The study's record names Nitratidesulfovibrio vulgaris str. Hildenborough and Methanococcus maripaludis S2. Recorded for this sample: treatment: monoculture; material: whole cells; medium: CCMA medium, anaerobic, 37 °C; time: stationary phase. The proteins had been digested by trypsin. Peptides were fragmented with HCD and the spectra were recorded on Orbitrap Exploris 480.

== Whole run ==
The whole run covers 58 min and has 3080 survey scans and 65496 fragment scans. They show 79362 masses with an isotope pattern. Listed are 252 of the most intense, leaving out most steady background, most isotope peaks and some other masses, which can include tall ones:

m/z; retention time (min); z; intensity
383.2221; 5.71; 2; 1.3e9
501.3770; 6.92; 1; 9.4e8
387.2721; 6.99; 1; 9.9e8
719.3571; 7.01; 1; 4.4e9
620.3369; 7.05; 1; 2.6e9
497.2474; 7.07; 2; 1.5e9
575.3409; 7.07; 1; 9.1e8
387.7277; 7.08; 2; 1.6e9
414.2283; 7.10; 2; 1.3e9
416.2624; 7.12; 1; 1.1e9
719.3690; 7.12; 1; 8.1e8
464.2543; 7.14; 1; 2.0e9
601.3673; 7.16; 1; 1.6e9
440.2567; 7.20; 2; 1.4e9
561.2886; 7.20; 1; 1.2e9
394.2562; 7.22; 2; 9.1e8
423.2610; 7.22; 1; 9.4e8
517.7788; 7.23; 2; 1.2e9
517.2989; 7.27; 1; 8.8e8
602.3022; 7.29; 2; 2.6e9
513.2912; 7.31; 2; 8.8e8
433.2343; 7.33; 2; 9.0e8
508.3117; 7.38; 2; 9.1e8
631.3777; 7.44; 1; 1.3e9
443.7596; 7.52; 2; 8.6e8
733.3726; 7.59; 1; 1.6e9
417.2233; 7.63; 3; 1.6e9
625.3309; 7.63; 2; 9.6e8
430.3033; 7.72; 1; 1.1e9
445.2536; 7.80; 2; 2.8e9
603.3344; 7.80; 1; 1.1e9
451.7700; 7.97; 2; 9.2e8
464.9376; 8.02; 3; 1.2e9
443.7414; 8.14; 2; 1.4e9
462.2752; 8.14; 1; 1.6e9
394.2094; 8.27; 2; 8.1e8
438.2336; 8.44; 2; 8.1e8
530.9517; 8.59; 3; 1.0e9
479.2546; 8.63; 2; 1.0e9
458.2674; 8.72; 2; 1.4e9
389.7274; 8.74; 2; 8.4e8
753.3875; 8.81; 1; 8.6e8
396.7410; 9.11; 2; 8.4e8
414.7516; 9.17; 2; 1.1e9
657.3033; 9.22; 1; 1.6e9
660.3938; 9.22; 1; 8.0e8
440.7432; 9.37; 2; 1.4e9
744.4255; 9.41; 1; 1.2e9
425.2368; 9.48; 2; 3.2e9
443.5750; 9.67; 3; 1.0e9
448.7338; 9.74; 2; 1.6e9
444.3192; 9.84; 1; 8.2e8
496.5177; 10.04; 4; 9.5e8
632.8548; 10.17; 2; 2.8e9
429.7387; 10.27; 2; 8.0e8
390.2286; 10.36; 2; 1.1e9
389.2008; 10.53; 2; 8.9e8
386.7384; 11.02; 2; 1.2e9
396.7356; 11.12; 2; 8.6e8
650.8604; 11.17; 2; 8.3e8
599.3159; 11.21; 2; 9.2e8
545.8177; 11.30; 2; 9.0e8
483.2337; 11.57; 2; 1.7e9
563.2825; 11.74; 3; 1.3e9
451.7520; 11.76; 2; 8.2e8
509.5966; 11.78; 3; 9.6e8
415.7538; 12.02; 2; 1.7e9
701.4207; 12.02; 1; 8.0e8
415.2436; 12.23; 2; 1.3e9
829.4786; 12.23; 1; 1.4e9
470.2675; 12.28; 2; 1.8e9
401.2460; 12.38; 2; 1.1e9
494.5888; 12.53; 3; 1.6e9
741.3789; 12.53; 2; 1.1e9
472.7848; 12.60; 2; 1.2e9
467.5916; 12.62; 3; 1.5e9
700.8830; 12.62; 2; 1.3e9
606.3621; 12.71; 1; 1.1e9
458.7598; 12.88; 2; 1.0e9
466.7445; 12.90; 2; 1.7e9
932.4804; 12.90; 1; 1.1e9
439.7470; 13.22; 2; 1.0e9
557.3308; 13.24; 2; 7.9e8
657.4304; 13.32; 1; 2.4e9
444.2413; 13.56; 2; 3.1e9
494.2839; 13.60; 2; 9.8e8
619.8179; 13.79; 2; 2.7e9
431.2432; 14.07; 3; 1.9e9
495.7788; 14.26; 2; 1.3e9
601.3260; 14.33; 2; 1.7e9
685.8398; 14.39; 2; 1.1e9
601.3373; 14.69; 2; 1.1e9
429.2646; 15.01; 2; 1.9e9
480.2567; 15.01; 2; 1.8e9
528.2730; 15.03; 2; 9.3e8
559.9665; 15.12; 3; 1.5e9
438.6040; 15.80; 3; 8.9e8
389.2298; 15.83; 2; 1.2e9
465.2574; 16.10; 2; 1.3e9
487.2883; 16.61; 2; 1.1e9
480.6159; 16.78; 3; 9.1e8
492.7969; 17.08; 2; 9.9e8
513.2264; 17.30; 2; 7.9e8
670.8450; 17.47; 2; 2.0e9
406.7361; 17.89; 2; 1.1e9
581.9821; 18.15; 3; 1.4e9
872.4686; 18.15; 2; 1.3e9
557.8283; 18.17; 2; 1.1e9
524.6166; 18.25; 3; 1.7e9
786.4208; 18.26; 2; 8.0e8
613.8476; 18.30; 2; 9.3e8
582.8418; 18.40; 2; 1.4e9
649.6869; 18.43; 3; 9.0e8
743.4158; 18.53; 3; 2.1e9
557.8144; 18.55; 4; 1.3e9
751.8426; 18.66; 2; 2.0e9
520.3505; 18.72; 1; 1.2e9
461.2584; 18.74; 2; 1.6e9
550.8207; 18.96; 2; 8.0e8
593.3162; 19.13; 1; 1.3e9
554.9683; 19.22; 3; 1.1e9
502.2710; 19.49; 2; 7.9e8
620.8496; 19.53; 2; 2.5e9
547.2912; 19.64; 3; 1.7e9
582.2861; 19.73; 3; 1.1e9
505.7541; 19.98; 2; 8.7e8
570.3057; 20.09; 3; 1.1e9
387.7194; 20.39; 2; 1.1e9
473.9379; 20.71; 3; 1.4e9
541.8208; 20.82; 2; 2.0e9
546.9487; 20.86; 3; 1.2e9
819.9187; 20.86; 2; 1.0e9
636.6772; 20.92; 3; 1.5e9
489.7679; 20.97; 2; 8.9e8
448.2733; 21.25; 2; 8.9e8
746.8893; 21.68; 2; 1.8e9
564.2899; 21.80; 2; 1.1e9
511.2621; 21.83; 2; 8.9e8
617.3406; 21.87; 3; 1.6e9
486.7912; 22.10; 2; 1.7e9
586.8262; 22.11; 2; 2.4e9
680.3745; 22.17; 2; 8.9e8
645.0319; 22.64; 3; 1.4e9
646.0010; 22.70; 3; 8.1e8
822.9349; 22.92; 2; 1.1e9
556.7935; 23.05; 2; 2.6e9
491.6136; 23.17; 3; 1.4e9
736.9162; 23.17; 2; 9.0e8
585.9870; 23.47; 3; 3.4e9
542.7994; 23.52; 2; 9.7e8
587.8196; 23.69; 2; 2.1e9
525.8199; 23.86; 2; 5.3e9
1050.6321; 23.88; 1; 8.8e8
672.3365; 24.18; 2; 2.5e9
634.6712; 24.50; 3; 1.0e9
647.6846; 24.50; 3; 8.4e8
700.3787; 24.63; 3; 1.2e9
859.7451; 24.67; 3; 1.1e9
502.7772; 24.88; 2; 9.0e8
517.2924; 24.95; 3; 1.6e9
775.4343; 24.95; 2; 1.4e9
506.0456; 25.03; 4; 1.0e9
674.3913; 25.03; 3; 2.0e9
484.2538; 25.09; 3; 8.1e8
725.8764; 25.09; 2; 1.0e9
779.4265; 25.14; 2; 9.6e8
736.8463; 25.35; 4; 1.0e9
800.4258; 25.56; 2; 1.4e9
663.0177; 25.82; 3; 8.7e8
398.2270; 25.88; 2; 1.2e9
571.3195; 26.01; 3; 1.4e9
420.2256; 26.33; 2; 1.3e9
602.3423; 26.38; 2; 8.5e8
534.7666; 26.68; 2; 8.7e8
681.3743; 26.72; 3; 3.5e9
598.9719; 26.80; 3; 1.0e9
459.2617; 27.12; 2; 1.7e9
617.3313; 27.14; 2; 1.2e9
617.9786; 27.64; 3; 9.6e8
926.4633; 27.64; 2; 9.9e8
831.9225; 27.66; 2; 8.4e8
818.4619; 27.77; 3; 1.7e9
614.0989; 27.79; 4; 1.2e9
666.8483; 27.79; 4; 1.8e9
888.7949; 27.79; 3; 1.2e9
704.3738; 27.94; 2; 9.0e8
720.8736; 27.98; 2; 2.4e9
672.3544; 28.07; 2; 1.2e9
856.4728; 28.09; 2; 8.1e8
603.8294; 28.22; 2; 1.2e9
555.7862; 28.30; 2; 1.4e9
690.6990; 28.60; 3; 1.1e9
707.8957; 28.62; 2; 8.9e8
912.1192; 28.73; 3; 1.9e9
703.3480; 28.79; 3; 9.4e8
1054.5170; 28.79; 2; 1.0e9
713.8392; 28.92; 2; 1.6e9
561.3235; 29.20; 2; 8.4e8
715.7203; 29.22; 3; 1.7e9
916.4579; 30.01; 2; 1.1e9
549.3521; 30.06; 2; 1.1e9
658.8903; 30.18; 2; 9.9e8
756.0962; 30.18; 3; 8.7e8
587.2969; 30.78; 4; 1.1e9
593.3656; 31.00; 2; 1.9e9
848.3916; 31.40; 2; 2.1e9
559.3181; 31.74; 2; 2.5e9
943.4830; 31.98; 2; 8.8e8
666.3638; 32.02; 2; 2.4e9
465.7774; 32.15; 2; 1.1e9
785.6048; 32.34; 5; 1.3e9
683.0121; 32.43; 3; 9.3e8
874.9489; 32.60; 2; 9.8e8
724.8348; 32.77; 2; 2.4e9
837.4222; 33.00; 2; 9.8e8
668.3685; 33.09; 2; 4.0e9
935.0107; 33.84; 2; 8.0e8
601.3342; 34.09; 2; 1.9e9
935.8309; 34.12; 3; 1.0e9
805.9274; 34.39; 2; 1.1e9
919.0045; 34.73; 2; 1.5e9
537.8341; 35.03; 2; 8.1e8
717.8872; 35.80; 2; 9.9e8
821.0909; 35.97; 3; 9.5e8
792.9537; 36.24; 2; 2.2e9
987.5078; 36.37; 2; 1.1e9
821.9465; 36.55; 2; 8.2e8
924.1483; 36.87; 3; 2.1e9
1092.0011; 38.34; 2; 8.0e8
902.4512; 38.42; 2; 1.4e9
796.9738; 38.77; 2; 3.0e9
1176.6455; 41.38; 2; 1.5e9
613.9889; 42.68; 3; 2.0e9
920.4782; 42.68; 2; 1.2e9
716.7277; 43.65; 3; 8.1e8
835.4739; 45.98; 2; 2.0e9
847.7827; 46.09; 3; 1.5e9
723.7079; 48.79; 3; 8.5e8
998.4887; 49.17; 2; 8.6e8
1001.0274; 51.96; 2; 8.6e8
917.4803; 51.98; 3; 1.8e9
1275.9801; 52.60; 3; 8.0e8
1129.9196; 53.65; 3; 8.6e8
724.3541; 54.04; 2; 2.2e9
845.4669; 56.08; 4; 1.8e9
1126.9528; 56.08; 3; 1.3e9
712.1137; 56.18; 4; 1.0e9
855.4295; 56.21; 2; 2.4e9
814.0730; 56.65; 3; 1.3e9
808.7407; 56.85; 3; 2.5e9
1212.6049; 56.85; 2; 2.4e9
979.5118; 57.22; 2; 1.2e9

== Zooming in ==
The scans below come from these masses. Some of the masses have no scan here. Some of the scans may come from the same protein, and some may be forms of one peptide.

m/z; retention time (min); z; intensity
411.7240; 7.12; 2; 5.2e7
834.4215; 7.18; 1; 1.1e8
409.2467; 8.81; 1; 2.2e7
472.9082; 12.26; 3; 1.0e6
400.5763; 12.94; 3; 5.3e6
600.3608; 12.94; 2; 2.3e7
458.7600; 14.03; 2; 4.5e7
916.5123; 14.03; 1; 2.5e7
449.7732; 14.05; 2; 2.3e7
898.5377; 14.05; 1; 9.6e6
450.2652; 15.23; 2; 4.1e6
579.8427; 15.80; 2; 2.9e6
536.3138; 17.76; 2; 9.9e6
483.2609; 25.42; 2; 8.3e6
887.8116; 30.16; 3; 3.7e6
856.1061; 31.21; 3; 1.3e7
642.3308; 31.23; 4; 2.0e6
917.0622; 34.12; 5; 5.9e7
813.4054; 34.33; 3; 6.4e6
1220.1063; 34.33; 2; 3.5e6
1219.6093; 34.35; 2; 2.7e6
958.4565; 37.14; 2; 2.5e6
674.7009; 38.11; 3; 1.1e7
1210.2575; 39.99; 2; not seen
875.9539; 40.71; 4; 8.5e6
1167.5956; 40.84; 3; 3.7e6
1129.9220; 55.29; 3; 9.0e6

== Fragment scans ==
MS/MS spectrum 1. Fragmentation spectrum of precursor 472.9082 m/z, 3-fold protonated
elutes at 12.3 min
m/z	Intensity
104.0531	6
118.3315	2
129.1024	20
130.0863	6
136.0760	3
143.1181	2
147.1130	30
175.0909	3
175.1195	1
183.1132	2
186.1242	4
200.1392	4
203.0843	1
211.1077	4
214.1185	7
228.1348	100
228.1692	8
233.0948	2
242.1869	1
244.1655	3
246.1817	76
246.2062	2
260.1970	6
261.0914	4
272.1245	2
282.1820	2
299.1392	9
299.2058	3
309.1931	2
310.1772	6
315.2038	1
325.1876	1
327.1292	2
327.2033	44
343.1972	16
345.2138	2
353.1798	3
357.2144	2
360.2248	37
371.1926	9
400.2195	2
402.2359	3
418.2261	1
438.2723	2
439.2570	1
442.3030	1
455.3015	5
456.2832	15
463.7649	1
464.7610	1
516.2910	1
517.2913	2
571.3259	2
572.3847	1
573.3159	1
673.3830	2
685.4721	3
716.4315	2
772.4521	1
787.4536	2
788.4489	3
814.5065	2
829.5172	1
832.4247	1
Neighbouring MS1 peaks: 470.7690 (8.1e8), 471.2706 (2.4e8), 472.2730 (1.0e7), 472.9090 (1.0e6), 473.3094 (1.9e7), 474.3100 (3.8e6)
Potential peptides: unknown

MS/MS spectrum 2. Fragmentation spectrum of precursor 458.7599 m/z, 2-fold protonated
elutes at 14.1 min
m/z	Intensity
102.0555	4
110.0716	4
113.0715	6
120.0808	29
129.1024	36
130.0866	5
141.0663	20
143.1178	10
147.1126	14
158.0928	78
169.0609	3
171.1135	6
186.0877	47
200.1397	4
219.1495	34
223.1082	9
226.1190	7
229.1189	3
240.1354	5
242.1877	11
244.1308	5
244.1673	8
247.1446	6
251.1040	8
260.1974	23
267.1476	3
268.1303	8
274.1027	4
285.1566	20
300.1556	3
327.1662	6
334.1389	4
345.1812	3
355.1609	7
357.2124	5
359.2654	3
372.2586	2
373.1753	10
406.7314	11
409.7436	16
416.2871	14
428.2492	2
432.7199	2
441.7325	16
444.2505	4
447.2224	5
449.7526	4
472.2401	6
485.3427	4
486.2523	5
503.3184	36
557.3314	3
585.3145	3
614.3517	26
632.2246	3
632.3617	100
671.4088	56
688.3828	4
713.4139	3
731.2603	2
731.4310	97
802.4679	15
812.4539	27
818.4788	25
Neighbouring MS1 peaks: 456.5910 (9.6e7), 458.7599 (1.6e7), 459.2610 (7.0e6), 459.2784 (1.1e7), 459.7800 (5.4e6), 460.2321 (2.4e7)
Potential peptides:
1) NAVESGVLK, probability 99%
From: Ornithine cyclodeaminase (MMP1218, Q6LXX7)
Ion assignments: 147.1126: y1 +K | 260.1974: y2 +L | 359.2654: y3 +V | 416.2871: y4 +G | 503.3184: y5 +S | 632.3617: y6 +E | 731.4310: y7 +V | 802.4679: y8 +A | 186.0877: b2 +NA | 285.1566: b3 +V | 129.1024: y1-H2O | 130.0866: y1-NH3 | 242.1877: y2-H2O | 614.3517: y6-H2O | 713.4139: y7-H2O | 357.2124: y7-H2O^2 | 169.0609: b2-NH3 | 267.1476: b3-H2O | 268.1303: b3-NH3 | 158.0928: a2 | 449.7526: parent-H2O^2 | 143.1178: int AV-CO | 171.1135: int AV | 226.1190: int SGV-H2O | 229.1189: int VE | 244.1308: int SGV | 274.1027: int ESG | 300.1556: int AVE | 373.1753: int VESG | 102.0555: imm. E

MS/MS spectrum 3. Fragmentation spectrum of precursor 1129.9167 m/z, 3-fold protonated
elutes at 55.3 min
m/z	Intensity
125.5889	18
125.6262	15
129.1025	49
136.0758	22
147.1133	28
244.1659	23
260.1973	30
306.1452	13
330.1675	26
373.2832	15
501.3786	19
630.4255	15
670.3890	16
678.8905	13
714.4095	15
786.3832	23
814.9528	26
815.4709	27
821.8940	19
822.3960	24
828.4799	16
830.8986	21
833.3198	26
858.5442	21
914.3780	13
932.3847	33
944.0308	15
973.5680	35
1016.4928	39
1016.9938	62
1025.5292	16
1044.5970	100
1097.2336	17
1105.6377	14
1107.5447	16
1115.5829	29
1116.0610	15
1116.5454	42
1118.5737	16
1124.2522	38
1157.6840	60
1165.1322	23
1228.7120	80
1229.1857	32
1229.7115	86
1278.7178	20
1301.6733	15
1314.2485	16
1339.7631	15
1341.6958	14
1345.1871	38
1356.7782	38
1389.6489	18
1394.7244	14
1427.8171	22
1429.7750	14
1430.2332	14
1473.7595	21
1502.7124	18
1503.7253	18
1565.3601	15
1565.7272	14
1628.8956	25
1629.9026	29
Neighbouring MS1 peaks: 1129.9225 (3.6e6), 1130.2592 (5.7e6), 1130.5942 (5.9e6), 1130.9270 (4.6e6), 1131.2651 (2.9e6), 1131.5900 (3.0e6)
Potential peptides: no reliable match

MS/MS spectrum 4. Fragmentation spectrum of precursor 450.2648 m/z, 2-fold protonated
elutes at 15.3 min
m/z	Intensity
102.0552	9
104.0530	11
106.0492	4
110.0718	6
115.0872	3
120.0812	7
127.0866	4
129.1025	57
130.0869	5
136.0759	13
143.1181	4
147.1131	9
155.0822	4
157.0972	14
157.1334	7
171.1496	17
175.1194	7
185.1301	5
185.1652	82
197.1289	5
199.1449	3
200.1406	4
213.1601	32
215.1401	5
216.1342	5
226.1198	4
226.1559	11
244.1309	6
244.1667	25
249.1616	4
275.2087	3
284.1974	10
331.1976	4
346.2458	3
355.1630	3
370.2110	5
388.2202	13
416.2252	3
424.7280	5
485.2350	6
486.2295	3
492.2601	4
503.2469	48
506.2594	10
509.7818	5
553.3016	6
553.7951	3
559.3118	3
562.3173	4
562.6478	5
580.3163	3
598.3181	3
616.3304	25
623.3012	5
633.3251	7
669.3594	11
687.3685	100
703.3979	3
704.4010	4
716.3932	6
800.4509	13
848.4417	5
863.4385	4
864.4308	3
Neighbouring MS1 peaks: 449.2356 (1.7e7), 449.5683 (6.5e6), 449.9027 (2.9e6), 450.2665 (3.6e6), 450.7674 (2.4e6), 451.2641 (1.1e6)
Potential peptides:
1) VIAIN[+0.9840]GSPK, probability 99%
From: Iron-sulfur flavoprotein-related (MMP0500, Q6LZX3)
Ion assignments: 147.1131: y1 +K | 244.1667: y2 +P | 331.1976: y3 +S | 388.2202: y4 +G | 503.2469: y5 +N[+0.9840] | 616.3304: y6 +I | 687.3685: y7 +A | 800.4509: y8 +I | 213.1601: b2 +VI | 284.1974: b3 +A | 129.1025: y1-H2O | 130.0869: y1-NH3 | 226.1559: y2-H2O | 370.2110: y4-H2O | 485.2350: y5-H2O | 598.3181: y6-H2O | 669.3594: y7-H2O | 185.1652: a2 | 157.1334: int IA-CO | 185.1301: int IA

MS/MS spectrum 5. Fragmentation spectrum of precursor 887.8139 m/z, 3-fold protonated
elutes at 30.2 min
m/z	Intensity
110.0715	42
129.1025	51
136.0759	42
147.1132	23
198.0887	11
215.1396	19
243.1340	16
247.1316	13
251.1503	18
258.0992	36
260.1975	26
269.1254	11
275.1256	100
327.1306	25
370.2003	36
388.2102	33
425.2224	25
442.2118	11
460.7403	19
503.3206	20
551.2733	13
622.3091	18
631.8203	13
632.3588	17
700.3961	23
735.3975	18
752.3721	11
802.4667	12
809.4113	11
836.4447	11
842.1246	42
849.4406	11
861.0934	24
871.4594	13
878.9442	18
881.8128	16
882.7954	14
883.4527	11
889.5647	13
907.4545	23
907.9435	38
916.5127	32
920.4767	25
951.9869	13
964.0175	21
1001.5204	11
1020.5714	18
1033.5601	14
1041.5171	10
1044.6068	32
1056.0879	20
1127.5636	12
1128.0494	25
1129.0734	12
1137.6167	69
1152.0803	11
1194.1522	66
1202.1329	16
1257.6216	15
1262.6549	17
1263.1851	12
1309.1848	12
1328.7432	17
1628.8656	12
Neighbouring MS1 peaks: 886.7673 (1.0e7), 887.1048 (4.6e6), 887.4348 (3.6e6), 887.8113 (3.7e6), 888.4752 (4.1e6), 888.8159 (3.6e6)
Against scan 2, the neutral mass is about 1744.91 Da heavier. Shared peaks include that scan's y1, y2, y5, y6 and y8.
Potential peptides:
1) HHIYAINAINDAGNIKNAVESGVLK, probability 99%
From: Ornithine cyclodeaminase (MMP1218, Q6LXX7)
Ion assignments: 147.1132: y1 +K | 260.1975: y2 +L | 503.3206: y5 +SGV | 632.3588: y6 +E | 802.4667: y8 +AV | 916.5127: y9 +N | 1044.6068: y10 +K | 1328.7432: y13 +GNI | 700.3961: y14^2 +A | 1628.8656: y16 +ND | 964.0175: y19^2 +NAI | 1020.5714: y20^2 +I | 1056.0879: y21^2 +A | 1137.6167: y22^2 +Y | 1194.1522: y23^2 +I | 842.1246: y24^3 +H | 275.1256: b2 +HH | 388.2102: b3 +I | 551.2733: b4 +Y | 622.3091: b5 +A | 735.3975: b6 +I | 849.4406: b7 +N | 425.2224: b7^2 | 920.4767: b8 +A | 460.7403: b8^2 | 1033.5601: b9 +I | 631.8203: b11^2 +ND | 809.4113: b15^2 | 1152.0803: b22^2 | 129.1025: y1-H2O | 370.2003: b3-H2O | 247.1316: a2 | 881.8128: parent-H2O^3 | 251.1503: int HI | 110.0715: imm. H | 136.0759: imm. Y

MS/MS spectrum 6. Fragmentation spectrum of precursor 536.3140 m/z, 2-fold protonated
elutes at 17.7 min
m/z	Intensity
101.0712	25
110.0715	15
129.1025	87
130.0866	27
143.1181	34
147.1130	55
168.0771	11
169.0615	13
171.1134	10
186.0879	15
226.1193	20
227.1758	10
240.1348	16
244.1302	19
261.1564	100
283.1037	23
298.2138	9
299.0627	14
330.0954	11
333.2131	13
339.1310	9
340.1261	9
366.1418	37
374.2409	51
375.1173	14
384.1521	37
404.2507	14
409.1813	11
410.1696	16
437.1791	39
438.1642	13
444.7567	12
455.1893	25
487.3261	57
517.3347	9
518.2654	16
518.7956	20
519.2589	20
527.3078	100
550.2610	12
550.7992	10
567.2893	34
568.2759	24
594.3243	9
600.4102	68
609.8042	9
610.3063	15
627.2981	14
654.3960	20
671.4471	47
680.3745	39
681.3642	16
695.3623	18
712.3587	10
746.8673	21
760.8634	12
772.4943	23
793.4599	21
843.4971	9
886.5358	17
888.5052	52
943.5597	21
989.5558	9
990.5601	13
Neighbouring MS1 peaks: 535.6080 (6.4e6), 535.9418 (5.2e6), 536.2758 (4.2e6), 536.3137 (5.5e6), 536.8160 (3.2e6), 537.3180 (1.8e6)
Potential peptides:
1) QGNTALLINK, probability 99%
From: Iron-sulfur flavoprotein-related (MMP0500, Q6LZX3)
Ion assignments: 147.1130: y1 +K | 261.1564: y2 +N | 374.2409: y3 +I | 487.3261: y4 +L | 600.4102: y5 +L | 671.4471: y6 +A | 772.4943: y7 +T | 886.5358: y8 +N | 943.5597: y9 +G | 186.0879: b2 +QG | 129.1025: y1-H2O | 130.0866: y1-NH3 | 244.1302: y2-NH3 | 168.0771: b2-H2O | 169.0615: b2-NH3 | 283.1037: b3-NH3 | 384.1521: b4-NH3 | 455.1893: b5-NH3 | 567.2893: b6-H2O | 568.2759: b6-NH3 | 680.3745: b7-H2O | 681.3642: b7-NH3 | 793.4599: b8-H2O | 101.0712: a1 | 527.3078: parent-H2O^2 | 227.1758: int LL | 298.2138: int ALL

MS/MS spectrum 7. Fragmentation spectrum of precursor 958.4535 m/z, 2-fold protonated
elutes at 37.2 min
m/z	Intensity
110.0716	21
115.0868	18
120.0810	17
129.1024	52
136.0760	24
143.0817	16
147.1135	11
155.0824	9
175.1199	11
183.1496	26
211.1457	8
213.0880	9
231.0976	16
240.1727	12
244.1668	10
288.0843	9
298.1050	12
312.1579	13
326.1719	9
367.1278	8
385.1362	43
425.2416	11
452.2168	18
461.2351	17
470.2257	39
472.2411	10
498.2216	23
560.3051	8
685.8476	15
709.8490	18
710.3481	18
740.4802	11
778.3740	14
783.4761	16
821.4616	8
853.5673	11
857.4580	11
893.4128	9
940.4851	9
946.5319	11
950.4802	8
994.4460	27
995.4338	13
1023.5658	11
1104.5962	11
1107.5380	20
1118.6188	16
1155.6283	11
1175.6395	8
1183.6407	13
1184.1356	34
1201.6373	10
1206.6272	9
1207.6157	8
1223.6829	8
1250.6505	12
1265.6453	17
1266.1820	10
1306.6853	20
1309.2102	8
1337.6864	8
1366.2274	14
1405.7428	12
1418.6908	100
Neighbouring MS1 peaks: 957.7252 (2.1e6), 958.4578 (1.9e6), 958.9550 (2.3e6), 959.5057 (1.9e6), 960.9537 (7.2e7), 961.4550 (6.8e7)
Potential peptides:
1) DDGPIPDVITDAM[+15.9949]VAQDK, probability 80%
2) DDGPIPDVITDSMVAQDK, probability 10%
Ion assignments (top candidate): 147.1135: y1 +K | 461.2351: y4 +AQD | 560.3051: y5 +V | 778.3740: y7 +AM[+15.9949] | 893.4128: y8 +D | 994.4460: y9 +T | 1107.5380: y10 +I | 1418.6908: y13 +PDV | 709.8490: y13^2 | 288.0843: b3 +DDG | 385.1362: b4 +P | 498.2216: b5 +I | 129.1024: y1-H2O | 367.1278: b4-H2O | 470.2257: a5 | 312.1579: int PDV | 326.1719: int IPD | 425.2416: int IPDV | 710.3481: y13^2 isotope

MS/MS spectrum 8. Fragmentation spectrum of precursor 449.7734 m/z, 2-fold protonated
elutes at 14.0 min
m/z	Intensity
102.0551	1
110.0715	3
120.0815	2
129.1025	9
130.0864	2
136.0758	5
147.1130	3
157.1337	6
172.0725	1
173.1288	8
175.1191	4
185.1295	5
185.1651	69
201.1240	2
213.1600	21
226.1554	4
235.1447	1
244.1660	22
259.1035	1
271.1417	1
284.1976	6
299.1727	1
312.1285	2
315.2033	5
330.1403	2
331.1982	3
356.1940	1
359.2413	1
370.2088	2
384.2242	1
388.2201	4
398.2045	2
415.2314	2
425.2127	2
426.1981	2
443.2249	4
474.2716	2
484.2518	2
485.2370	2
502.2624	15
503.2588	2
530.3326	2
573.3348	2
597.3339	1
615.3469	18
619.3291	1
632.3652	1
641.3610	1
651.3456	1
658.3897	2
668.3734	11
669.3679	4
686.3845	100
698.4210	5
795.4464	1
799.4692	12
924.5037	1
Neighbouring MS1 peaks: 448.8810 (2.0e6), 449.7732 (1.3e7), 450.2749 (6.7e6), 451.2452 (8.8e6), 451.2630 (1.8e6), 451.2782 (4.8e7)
Relative to scan 4, the neutral mass is about 0.98 Da lighter. The peaks in common include that scan's b2, b3, y1, y2, y3 and y4. Moved by the same mass: that scan's y5 to 502.2624, y6 to 615.3469, y7 to 686.3845, y8 to 799.4692.
Potential peptides:
1) VIAINGSPK, probability 99%
From: Iron-sulfur flavoprotein-related (MMP0500, Q6LZX3)
Ion assignments: 147.1130: y1 +K | 244.1660: y2 +P | 331.1982: y3 +S | 388.2201: y4 +G | 502.2624: y5 +N | 615.3469: y6 +I | 686.3845: y7 +A | 799.4692: y8 +I | 213.1600: b2 +VI | 284.1976: b3 +A | 129.1025: y1-H2O | 130.0864: y1-NH3 | 226.1554: y2-H2O | 370.2088: y4-H2O | 484.2518: y5-H2O | 485.2370: y5-NH3 | 597.3339: y6-H2O | 299.1727: y6-H2O^2 | 668.3734: y7-H2O | 185.1651: a2 | 157.1337: int IA-CO | 172.0725: int NG | 185.1295: int IA | 259.1035: int NGS | 356.1940: int AING

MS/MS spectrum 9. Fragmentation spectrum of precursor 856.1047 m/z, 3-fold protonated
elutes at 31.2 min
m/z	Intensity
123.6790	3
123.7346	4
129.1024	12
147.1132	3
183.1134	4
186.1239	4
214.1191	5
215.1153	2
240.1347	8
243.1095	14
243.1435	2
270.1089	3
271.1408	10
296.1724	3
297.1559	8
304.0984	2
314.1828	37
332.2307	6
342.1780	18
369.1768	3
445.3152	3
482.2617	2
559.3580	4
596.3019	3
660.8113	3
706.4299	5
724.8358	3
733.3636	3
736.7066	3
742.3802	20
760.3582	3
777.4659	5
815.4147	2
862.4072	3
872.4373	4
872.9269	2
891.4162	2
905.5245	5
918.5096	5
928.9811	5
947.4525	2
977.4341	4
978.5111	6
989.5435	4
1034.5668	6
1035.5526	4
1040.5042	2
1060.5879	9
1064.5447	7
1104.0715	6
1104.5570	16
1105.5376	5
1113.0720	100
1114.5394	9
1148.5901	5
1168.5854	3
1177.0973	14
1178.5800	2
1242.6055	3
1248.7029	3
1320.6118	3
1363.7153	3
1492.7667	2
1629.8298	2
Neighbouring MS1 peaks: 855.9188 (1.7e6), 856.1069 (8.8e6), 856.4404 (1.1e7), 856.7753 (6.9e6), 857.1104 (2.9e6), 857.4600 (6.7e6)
Potential peptides:
1) GGVGAPGDVLNHEDTLEQAFNIGKK, probability 99%
From: Iron-sulfur flavoprotein-related (MMP0500, Q6LZX3)
Ion assignments: 147.1132: y1 +K | 332.2307: y3 +GK | 445.3152: y4 +I | 559.3580: y5 +N | 706.4299: y6 +F | 777.4659: y7 +A | 905.5245: y8 +Q | 1034.5668: y9 +E | 1248.7029: y11 +TL | 1363.7153: y12 +D | 1492.7667: y13 +E | 1629.8298: y14 +H | 815.4147: y14^2 | 872.4373: y15^2 +N | 928.9811: y16^2 +L | 978.5111: y17^2 +V | 1064.5447: y19^2 +GD | 1113.0720: y20^2 +P | 1148.5901: y21^2 +A | 1177.0973: y22^2 +G | 214.1191: b3 +GGV | 271.1408: b4 +G | 342.1780: b5 +A | 129.1024: y1-H2O | 1104.0715: y20-H2O^2 | 1104.5570: y20-NH3^2 | 1168.5854: y22-NH3^2 | 186.1239: a3 | 314.1828: a5 | 270.1089: int PGD | 369.1768: int PGDV | 482.2617: int PGDVL | 596.3019: int PGDVLN

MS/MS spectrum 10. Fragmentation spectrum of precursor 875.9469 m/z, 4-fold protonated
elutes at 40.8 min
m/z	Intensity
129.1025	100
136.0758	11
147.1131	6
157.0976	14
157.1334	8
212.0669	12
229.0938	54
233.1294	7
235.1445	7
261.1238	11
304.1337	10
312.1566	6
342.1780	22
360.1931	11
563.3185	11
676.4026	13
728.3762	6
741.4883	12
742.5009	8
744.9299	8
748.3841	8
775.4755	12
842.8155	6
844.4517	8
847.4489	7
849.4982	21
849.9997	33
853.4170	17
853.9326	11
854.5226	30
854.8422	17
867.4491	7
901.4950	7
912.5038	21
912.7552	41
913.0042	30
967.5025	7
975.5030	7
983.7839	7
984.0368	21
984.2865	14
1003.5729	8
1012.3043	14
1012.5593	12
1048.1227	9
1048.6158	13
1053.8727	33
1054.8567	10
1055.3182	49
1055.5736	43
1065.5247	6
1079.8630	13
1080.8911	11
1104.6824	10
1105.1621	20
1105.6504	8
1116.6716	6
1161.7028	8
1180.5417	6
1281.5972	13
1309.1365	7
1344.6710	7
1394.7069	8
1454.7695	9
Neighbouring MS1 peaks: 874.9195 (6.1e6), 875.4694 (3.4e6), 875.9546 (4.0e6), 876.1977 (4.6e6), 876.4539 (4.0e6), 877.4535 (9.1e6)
Potential peptides:
1) NNIPYVLAGSIRDDGPIPDVITDSMVAQDKMR, probability 90%
From: Ornithine cyclodeaminase (MMP1218, Q6LXX7)
Ion assignments: 748.3841: y6 | 847.4489: y7 +V | 1065.5247: y9 +SM | 1180.5417: y10 +D | 1281.5972: y11 +T | 853.4170: y15^2 | 1053.8727: y29^3 | 229.0938: b2 +NN | 342.1780: b3 +I | 212.0669: b2-NH3 | 136.0758: imm. Y

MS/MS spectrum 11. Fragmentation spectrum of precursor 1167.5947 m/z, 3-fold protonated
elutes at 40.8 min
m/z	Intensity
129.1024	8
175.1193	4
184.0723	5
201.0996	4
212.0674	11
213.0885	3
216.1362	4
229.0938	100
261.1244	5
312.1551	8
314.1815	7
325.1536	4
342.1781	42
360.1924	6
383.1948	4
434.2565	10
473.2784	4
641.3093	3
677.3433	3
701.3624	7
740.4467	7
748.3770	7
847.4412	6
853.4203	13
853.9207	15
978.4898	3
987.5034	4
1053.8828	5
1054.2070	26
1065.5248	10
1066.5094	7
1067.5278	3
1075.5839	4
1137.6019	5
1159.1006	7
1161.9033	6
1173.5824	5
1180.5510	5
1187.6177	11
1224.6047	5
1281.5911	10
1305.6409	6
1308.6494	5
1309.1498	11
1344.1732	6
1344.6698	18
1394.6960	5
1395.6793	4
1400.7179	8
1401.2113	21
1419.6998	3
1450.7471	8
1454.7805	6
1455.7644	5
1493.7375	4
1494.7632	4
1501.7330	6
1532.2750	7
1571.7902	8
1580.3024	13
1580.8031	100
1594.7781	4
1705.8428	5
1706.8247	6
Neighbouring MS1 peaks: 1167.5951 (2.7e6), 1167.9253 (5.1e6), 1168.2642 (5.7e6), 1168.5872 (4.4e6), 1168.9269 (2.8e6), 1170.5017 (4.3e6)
The same neutral mass as scan 10, in a different charge state and at about the same time. The peaks in common include scan 10's b2, b3, y6, y7, y9, y10, y11 and y15^2.
Potential peptides:
1) NNIPYVLAGSIRDDGPIPDVITDSMVAQDKMR, probability 99%
From: Ornithine cyclodeaminase (MMP1218, Q6LXX7)
Ion assignments: 175.1193: y1 +R | 434.2565: y3 +KM | 677.3433: y5 +QD | 748.3770: y6 +A | 847.4412: y7 +V | 978.4898: y8 +M | 1065.5248: y9 +S | 1180.5510: y10 +D | 1281.5911: y11 +T | 641.3093: y11^2 | 1394.6960: y12 +I | 1493.7375: y13 +V | 1705.8428: y15 +PD | 853.4203: y15^2 | 1308.6494: y24^2 | 1344.1732: y25^2 +A | 1400.7179: y26^2 +L | 1580.3024: y29^2 +PYV | 229.0938: b2 +NN | 342.1781: b3 +I | 701.3624: b6 +PYV | 1571.7902: y29-NH3^2 | 212.0674: b2-NH3 | 325.1536: b3-NH3 | 201.0996: a2 | 314.1815: a3 | 1161.9033: parent-NH3^3 | 213.0885: int PD | 261.1244: int PY | 312.1551: int PDV | 360.1924: int PYV | 383.1948: int DGPI | 473.2784: int IPYV | 853.9207: y15^2 isotope | 1309.1498: y24^2 isotope | 1344.6698: y25^2 isotope | 1401.2113: y26^2 isotope

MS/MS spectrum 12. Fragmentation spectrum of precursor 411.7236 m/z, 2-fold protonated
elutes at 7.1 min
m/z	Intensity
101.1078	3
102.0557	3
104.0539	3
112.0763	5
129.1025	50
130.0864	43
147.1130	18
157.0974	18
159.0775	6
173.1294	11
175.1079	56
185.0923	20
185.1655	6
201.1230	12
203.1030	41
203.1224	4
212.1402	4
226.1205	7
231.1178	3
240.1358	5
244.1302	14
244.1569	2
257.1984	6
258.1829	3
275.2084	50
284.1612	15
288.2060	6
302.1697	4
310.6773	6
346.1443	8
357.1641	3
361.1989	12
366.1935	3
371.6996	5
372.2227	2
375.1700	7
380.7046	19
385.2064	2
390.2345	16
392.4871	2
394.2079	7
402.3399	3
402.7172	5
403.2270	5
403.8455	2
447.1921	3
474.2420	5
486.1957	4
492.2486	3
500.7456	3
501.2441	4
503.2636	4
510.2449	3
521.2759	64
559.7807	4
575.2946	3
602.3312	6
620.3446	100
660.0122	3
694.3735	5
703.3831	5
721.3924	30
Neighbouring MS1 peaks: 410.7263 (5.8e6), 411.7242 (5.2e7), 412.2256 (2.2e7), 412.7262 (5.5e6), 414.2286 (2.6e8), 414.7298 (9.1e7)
Potential peptides:
1) TTVMDKK, probability 99%
From: Ornithine cyclodeaminase (MMP1218, Q6LXX7)
Ion assignments: 147.1130: y1 +K | 275.2084: y2 +K | 390.2345: y3 +D | 521.2759: y4 +M | 620.3446: y5 +V | 310.6773: y5^2 | 721.3924: y6 +T | 361.1989: y6^2 | 203.1030: b2 +TT | 302.1697: b3 +V | 129.1025: y1-H2O | 130.0864: y1-NH3 | 257.1984: y2-H2O | 258.1829: y2-NH3 | 372.2227: y3-H2O | 503.2636: y4-H2O | 602.3312: y5-H2O | 703.3831: y6-H2O | 185.0923: b2-H2O | 284.1612: b3-H2O | 175.1079: a2 | 402.7172: parent-H2O^2 | 173.1294: int TV-CO | 201.1230: int TV | 203.1224: int VM-CO | 231.1178: int VM | 244.1302: int DK | 346.1443: int VMD | 375.1700: int MDK | 447.1921: int TVMD | 474.2420: int VMDK | 101.1078: imm. K | 104.0539: imm. M

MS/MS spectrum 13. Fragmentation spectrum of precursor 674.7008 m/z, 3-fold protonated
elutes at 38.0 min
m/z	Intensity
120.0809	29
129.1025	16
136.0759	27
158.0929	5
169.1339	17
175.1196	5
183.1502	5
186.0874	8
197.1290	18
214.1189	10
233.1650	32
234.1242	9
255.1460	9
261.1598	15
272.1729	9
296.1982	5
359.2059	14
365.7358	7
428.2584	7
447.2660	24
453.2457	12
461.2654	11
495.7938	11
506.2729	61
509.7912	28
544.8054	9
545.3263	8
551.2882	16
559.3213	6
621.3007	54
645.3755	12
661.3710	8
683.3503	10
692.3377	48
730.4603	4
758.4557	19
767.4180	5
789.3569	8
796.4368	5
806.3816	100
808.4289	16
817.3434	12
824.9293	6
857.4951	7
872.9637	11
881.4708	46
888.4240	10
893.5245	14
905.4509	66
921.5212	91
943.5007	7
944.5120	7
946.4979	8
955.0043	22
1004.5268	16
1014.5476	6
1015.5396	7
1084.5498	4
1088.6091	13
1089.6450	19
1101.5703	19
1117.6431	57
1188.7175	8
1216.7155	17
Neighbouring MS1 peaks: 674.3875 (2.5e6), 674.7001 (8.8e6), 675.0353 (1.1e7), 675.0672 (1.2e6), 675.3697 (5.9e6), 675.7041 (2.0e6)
Potential peptides:
1) IFLDRLYPVVNADFSPR, probability 99%
From: Iron-sulfur flavoprotein-related (MMP0500, Q6LZX3)
Ion assignments: 175.1196: y1 +R | 272.1729: y2 +P | 359.2059: y3 +S | 506.2729: y4 +F | 621.3007: y5 +D | 692.3377: y6 +A | 806.3816: y7 +N | 905.4509: y8 +V | 1004.5268: y9 +V | 1101.5703: y10 +P | 551.2882: y10^2 | 767.4180: y13^2 +RLY | 824.9293: y14^2 +D | 881.4708: y15^2 +L | 955.0043: y16^2 +F | 261.1598: b2 +IF | 645.3755: b5 +LDR | 758.4557: b6 +L | 921.5212: b7 +Y | 461.2654: b7^2 | 509.7912: b8^2 +P | 1117.6431: b9 +V | 559.3213: b9^2 | 1216.7155: b10 +V | 158.0929: y1-NH3 | 255.1460: y2-NH3 | 789.3569: y7-NH3 | 888.4240: y8-NH3 | 1084.5498: y10-NH3 | 872.9637: y15-NH3^2 | 946.4979: y16-NH3^2 | 233.1650: a2 | 730.4603: a6 | 893.5245: a7 | 1089.6450: a9 | 1188.7175: a10 | 169.1339: int PV-CO | 186.0874: int NA | 197.1290: int PV | 214.1189: int VN | 296.1982: int PVV | 120.0809: imm. F | 136.0759: imm. Y

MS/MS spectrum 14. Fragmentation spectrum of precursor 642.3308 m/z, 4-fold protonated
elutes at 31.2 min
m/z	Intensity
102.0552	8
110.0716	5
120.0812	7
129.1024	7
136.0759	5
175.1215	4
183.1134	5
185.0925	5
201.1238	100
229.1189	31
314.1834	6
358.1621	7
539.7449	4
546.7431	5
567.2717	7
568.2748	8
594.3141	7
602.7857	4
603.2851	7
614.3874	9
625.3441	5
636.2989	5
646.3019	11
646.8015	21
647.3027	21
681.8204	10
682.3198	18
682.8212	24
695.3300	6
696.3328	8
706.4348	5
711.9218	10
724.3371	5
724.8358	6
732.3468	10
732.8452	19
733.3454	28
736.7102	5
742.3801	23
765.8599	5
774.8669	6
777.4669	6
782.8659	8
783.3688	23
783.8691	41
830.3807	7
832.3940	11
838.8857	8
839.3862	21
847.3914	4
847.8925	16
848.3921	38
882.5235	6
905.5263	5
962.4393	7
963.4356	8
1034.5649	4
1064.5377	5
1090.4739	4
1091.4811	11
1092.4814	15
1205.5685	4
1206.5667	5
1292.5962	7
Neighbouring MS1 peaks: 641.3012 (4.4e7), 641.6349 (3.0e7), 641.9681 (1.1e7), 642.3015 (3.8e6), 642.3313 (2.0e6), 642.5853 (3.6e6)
The same neutral mass as scan 9, in a different charge state and at about the same time. The peaks in common include that scan's y6, y7, y8, y9 and y19^2.
Potential peptides:
1) GGVGAPGDVLNHEDTLEQAFNIGKK, probability 90%
From: Iron-sulfur flavoprotein-related (MMP0500, Q6LZX3)
Ion assignments: 706.4348: y6 | 777.4669: y7 +A | 905.5263: y8 +Q | 1034.5649: y9 +E | 1064.5377: y19^2 | 742.3801: y20^3 +P | 129.1024: y1-H2O | 102.0552: imm. E | 110.0716: imm. H | 120.0812: imm. F
Likely also present: DLETTASIEEHQFMNR, charge 3, m/z 640.97; its peaks: 175.1215: y1 | 229.1189: b2 | 358.1621: b3 | 567.2717: y4 | 695.3300: y5 | 832.3940: y6 | 1090.4739: y8

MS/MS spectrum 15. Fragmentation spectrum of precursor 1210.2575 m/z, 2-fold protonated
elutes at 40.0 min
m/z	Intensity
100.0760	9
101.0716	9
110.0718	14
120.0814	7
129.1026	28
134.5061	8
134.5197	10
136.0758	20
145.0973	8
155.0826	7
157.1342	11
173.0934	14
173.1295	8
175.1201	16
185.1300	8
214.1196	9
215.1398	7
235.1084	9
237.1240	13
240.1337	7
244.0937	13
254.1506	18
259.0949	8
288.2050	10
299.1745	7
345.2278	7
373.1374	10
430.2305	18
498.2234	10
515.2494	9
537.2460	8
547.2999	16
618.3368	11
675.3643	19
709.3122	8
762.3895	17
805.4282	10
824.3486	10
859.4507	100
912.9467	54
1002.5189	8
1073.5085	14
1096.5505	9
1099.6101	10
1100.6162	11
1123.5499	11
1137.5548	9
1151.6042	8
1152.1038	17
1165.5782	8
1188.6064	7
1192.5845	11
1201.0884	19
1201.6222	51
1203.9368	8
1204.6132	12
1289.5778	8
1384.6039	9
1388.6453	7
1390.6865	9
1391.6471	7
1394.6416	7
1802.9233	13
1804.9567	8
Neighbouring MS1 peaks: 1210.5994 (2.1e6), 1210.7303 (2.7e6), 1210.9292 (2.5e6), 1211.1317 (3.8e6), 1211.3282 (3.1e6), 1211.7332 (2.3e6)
Potential peptides: none found

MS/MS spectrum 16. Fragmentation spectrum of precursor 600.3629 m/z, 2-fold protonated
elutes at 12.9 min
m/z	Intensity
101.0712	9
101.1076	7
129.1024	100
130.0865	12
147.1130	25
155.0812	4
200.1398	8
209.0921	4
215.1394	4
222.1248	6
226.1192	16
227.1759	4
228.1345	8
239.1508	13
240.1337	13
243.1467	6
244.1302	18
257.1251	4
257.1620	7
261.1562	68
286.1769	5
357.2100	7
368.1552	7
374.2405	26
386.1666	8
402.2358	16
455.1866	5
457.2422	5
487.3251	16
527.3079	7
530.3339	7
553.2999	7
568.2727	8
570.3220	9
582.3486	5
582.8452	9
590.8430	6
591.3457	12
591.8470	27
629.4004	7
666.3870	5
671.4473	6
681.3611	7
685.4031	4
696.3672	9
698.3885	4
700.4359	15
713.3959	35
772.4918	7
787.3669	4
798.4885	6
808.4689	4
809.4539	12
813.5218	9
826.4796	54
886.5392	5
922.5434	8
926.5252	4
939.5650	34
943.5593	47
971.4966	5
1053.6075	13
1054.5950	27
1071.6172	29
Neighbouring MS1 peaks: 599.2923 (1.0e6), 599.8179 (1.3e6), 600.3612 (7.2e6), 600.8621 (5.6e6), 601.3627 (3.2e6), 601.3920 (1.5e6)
Relative to scan 6, the neutral mass is about 128.10 Da heavier. The peaks in common include that scan's y1, y2, y3, y4, y6, y7, y8 and y9.
Potential peptides:
1) KQGNTALLINK, probability 99%
From: Iron-sulfur flavoprotein-related (MMP0500, Q6LZX3)
Ion assignments: 147.1130: y1 +K | 261.1562: y2 +N | 374.2405: y3 +I | 487.3251: y4 +L | 671.4473: y6 +AL | 772.4918: y7 +T | 886.5392: y8 +N | 943.5593: y9 +G | 1071.6172: y10 +Q | 257.1620: b2 +KQ | 713.3959: b7 | 826.4796: b8 +L | 939.5650: b9 +I | 1053.6075: b10 +N | 527.3079: b10^2 | 129.1024: y1-H2O | 130.0865: y1-NH3 | 243.1467: y2-H2O | 244.1302: y2-NH3 | 357.2100: y3-NH3 | 926.5252: y9-NH3 | 1054.5950: y10-NH3 | 239.1508: b2-H2O | 240.1337: b2-NH3 | 696.3672: b7-NH3 | 808.4689: b8-H2O | 809.4539: b8-NH3 | 922.5434: b9-NH3 | 101.1076: a1 | 685.4031: a7 | 798.4885: a8 | 591.8470: parent-NH3^2 | 200.1398: int IN-CO | 227.1759: int LL | 228.1345: int IN | 286.1769: int TAL | 101.0712: imm. Q

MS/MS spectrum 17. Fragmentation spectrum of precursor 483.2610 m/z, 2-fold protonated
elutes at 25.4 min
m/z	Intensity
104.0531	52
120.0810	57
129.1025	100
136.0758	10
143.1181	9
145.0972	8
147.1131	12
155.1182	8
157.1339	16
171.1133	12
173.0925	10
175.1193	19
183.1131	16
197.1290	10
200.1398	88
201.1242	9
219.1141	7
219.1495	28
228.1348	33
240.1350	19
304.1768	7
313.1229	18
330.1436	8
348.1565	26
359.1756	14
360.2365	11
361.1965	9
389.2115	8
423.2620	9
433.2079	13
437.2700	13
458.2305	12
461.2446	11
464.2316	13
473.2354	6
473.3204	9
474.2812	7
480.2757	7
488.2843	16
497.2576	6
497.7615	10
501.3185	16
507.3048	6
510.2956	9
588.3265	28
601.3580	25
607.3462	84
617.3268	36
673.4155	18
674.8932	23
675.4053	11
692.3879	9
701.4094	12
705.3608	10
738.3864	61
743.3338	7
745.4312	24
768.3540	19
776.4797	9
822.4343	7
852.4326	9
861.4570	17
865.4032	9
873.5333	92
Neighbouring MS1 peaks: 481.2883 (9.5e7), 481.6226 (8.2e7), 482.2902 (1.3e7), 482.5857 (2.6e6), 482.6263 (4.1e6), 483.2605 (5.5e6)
Potential peptides:
1) NLMPSYIK, probability 98%
From: Ornithine cyclodeaminase (MMP1218, Q6LXX7)
Ion assignments: 147.1131: y1 +K | 423.2620: y3 +YI | 510.2956: y4 +S | 607.3462: y5 +P | 304.1768: y5^2 | 738.3864: y6 +M | 228.1348: b2 +NL | 359.1756: b3 +M | 129.1025: y1-H2O | 200.1398: a2 | 330.1436: int PSY-H2O | 348.1565: int PSY | 104.0531: imm. M | 136.0758: imm. Y

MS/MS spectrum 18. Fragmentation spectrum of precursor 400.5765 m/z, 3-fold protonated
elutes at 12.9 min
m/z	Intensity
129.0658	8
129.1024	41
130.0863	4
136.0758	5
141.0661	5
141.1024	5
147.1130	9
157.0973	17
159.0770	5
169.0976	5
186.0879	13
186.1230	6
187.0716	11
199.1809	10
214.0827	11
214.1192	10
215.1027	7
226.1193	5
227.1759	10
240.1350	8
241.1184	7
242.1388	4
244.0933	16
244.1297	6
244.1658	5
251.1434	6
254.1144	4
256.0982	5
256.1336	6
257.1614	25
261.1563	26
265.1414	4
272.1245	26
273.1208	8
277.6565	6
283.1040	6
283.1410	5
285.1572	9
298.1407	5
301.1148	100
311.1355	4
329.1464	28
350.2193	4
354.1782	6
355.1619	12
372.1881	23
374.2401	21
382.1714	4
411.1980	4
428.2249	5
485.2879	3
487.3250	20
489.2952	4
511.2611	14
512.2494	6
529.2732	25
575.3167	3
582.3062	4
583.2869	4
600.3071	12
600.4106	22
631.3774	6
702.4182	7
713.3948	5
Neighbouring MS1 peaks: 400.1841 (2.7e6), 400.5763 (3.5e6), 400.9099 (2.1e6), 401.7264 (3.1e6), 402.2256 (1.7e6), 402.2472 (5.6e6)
The same neutral mass as scan 16, at another charge and at about the same time. The peaks in common include scan 16's b2, b7, y1, y2, y3 and y4.
Potential peptides:
1) KQGNTALLINK, probability 99%
From: Iron-sulfur flavoprotein-related (MMP0500, Q6LZX3)
Ion assignments: 147.1130: y1 +K | 261.1563: y2 +N | 374.2401: y3 +I | 487.3250: y4 +L | 244.1658: y4^2 | 600.4106: y5 +L | 257.1614: b2 +KQ | 428.2249: b4 +GN | 529.2732: b5 +T | 265.1414: b5^2 | 600.3071: b6 +A | 713.3948: b7 +L | 129.1024: y1-H2O | 130.0863: y1-NH3 | 244.1297: y2-NH3 | 240.1350: b2-NH3 | 411.1980: b4-NH3 | 511.2611: b5-H2O | 512.2494: b5-NH3 | 256.1336: b5-H2O^2 | 582.3062: b6-H2O | 583.2869: b6-NH3 | 273.1208: int GNT

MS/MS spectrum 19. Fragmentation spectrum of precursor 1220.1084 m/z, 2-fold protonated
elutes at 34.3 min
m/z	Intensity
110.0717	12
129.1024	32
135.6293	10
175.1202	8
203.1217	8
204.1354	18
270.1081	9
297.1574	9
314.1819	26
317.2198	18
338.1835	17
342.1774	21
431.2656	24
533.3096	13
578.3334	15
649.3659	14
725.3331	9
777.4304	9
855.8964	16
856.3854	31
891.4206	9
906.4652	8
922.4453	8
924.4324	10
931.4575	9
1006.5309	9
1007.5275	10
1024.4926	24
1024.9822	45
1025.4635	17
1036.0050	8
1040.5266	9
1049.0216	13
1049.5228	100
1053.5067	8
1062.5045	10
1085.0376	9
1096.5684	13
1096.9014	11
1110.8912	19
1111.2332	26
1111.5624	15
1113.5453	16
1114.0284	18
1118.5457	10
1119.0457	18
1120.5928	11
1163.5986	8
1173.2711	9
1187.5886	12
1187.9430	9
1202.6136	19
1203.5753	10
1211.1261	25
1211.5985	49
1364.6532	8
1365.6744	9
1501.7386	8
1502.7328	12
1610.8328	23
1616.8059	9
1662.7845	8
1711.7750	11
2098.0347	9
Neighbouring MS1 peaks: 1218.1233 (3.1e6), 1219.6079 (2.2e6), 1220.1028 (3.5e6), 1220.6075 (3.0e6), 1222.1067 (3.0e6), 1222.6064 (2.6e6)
Against scan 9, this peptide measures about 127.09 Da lighter. Recurring here: scan 9's b5. Moved by the same mass, divided by the ion's charge: scan 9's y20^2 to 1049.5228 (y19^2 here), y21^2 to 1085.0376 (y20^2 here), y22^2 to 1113.5453 (y21^2 here).
Potential peptides:
1) GGVGAPGDVLN[+0.9840]HEDTLEQAFNIGK, probability 75%
2) GGVGAPGDVLNHEDTLEQAFNIGK picked at isotope +1, probability 15%
From: Iron-sulfur flavoprotein-related (MMP0500, Q6LZX3)
Ion assignments (top candidate): 204.1354: y2 +GK | 317.2198: y3 +I | 431.2656: y4 +N | 578.3334: y5 +F | 649.3659: y6 +A | 777.4304: y7 +Q | 906.4652: y8 +E | 1120.5928: y10 +TL | 1364.6532: y12 +ED | 1501.7386: y13 +H | 2098.0347: y19 | 1049.5228: y19^2 | 1085.0376: y20^2 +A | 1113.5453: y21^2 +G | 342.1774: b5 | 1662.7845: b17 | 1118.5457: b22^2 | 129.1024: y1-H2O | 1040.5266: y19-H2O^2 | 922.4453: b19-H2O^2 | 314.1819: a5 | 1211.5985: parent-NH3^2 | 270.1081: int PGD | 110.0717: imm. H | 1119.0457: b22^2 isotope | 1502.7328: y13 isotope

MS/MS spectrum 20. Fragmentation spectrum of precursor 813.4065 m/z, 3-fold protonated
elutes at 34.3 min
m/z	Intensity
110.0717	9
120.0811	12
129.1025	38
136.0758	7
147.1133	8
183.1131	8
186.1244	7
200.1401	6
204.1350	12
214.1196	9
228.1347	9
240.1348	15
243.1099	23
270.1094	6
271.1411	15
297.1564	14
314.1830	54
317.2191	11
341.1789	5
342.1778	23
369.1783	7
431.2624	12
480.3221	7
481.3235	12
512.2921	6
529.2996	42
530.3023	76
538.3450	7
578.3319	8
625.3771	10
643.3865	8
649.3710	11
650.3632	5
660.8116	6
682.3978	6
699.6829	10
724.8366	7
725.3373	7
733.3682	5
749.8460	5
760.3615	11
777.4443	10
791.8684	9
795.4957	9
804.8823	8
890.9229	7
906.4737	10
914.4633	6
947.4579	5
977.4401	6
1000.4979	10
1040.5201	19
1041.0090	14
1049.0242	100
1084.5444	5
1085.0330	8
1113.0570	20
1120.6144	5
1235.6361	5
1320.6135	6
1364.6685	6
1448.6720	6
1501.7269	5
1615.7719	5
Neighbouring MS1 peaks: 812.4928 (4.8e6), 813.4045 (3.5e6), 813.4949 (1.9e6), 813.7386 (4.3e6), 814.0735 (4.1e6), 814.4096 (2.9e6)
Against scan 9, the neutral mass is about 128.09 Da lighter. Recurring here: scan 9's b3, b4, b5 and y1. Shifted by that mass: scan 9's y3 to 204.1350 (y2 here), y4 to 317.2191 (y3 here), y5 to 431.2624 (y4 here), y6 to 578.3319 (y5 here), y7 to 649.3710 (y6 here).
Potential peptides:
1) GGVGAPGDVLNHEDTLEQAFNIGK, probability 99%
From: Iron-sulfur flavoprotein-related (MMP0500, Q6LZX3)
Ion assignments: 147.1133: y1 +K | 204.1350: y2 +G | 317.2191: y3 +I | 431.2624: y4 +N | 578.3319: y5 +F | 649.3710: y6 +A | 906.4737: y8 +EQ | 1120.6144: y10 +TL | 1235.6361: y11 +D | 1364.6685: y12 +E | 1501.7269: y13 +H | 1615.7719: y14 +N | 914.4633: y16^2 +VL | 1000.4979: y18^2 +GD | 1049.0242: y19^2 +P | 1084.5444: y20^2 +A | 1113.0570: y21^2 +G | 214.1196: b3 +GGV | 271.1411: b4 +G | 342.1778: b5 +A | 129.1025: y1-H2O | 1040.5201: y19-NH3^2 | 186.1244: a3 | 314.1830: a5 | 228.1347: int VGA | 270.1094: int PGD | 369.1783: int PGDV | 110.0717: imm. H | 120.0811: imm. F

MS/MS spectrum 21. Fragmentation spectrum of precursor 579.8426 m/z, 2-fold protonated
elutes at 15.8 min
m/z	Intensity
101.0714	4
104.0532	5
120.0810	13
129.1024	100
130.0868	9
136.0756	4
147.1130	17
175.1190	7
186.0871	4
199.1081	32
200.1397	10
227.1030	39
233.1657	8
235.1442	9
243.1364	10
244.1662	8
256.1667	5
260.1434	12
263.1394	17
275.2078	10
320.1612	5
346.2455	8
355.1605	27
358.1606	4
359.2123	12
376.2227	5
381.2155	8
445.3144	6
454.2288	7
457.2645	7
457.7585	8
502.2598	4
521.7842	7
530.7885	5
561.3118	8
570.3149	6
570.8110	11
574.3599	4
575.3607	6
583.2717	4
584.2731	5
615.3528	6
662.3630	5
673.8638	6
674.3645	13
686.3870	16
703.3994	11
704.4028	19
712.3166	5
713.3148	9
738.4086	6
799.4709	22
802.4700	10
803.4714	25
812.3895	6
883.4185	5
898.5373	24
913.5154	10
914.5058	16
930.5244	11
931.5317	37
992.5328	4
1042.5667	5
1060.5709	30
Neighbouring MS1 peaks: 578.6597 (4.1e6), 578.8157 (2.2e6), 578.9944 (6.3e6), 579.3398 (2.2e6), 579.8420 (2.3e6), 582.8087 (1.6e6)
Potential peptides:
1) MKVIAINGSPK picked at isotope +1, probability 99%
From: Iron-sulfur flavoprotein-related (MMP0500, Q6LZX3)
Ion assignments: 147.1130: y1 +K | 244.1662: y2 +P | 502.2598: y5 +NGS | 615.3528: y6 +I | 686.3870: y7 +A | 799.4709: y8 +I | 898.5373: y9 +V | 260.1434: b2 +MK | 359.2123: b3 +V | 914.5058: b9 | 457.7585: b9^2 | 129.1024: y1-H2O | 130.0868: y1-NH3 | 104.0532: imm. M

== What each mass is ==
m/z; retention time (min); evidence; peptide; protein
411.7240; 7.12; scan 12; TTVMDKK; MMP1218
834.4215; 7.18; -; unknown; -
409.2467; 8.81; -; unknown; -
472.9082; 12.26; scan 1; unknown; -
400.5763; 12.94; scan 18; KQGNTALLINK; Iron-sulfur flavoprotein-related (Q6LZX3)
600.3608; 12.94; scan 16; KQGNTALLINK; Iron-sulfur flavoprotein-related (Q6LZX3)
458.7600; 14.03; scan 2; NAVESGVLK; MMP1218
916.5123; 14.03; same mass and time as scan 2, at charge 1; NAVESGVLK; MMP1218
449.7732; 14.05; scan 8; VIAINGSPK; Iron-sulfur flavoprotein-related (Q6LZX3)
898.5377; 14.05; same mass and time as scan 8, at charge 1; VIAINGSPK; Iron-sulfur flavoprotein-related (Q6LZX3)
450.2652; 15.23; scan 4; VIAIN[+0.9840]GSPK; Iron-sulfur flavoprotein-related (Q6LZX3)
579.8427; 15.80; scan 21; MKVIAINGSPK picked at isotope +1; Iron-sulfur flavoprotein-related (Q6LZX3)
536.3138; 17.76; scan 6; QGNTALLINK; Iron-sulfur flavoprotein-related (Q6LZX3)
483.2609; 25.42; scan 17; NLMPSYIK; MMP1218
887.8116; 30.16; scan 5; HHIYAINAINDAGNIKNAVESGVLK; MMP1218
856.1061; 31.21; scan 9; GGVGAPGDVLNHEDTLEQAFNIGKK; Iron-sulfur flavoprotein-related (Q6LZX3)
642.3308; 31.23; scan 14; GGVGAPGDVLNHEDTLEQAFNIGKK; Iron-sulfur flavoprotein-related (Q6LZX3)
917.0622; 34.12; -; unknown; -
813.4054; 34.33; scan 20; GGVGAPGDVLNHEDTLEQAFNIGK; Iron-sulfur flavoprotein-related (Q6LZX3)
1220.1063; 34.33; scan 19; GGVGAPGDVLN[+0.9840]HEDTLEQAFNIGK (uncertain); Iron-sulfur flavoprotein-related (Q6LZX3)
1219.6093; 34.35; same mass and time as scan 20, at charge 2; GGVGAPGDVLNHEDTLEQAFNIGK; Iron-sulfur flavoprotein-related (Q6LZX3)
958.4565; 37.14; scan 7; DDGPIPDVITDAM[+15.9949]VAQDK (uncertain); -
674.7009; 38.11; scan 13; IFLDRLYPVVNADFSPR; Iron-sulfur flavoprotein-related (Q6LZX3)
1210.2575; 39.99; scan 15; unknown; -
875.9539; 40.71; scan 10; NNIPYVLAGSIRDDGPIPDVITDSMVAQDKMR; MMP1218
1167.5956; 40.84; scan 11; NNIPYVLAGSIRDDGPIPDVITDSMVAQDKMR; MMP1218
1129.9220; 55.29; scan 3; unknown; -

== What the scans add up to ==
- Scans 2, 5, 10, 11, 12 and 17: 5 peptides of Ornithine cyclodeaminase (MMP1218, Q6LXX7). These scans cover residues 273-297, 307-345 and 361-368 of its 415 residues.
- Scans 4, 6, 8, 9, 13, 14, 16, 18, 19, 20 and 21: 7 peptides of Iron-sulfur flavoprotein-related (MMP0500, Q6LZX3). These scans cover residues 1-22, 95-111 and 156-180 of its 183 residues.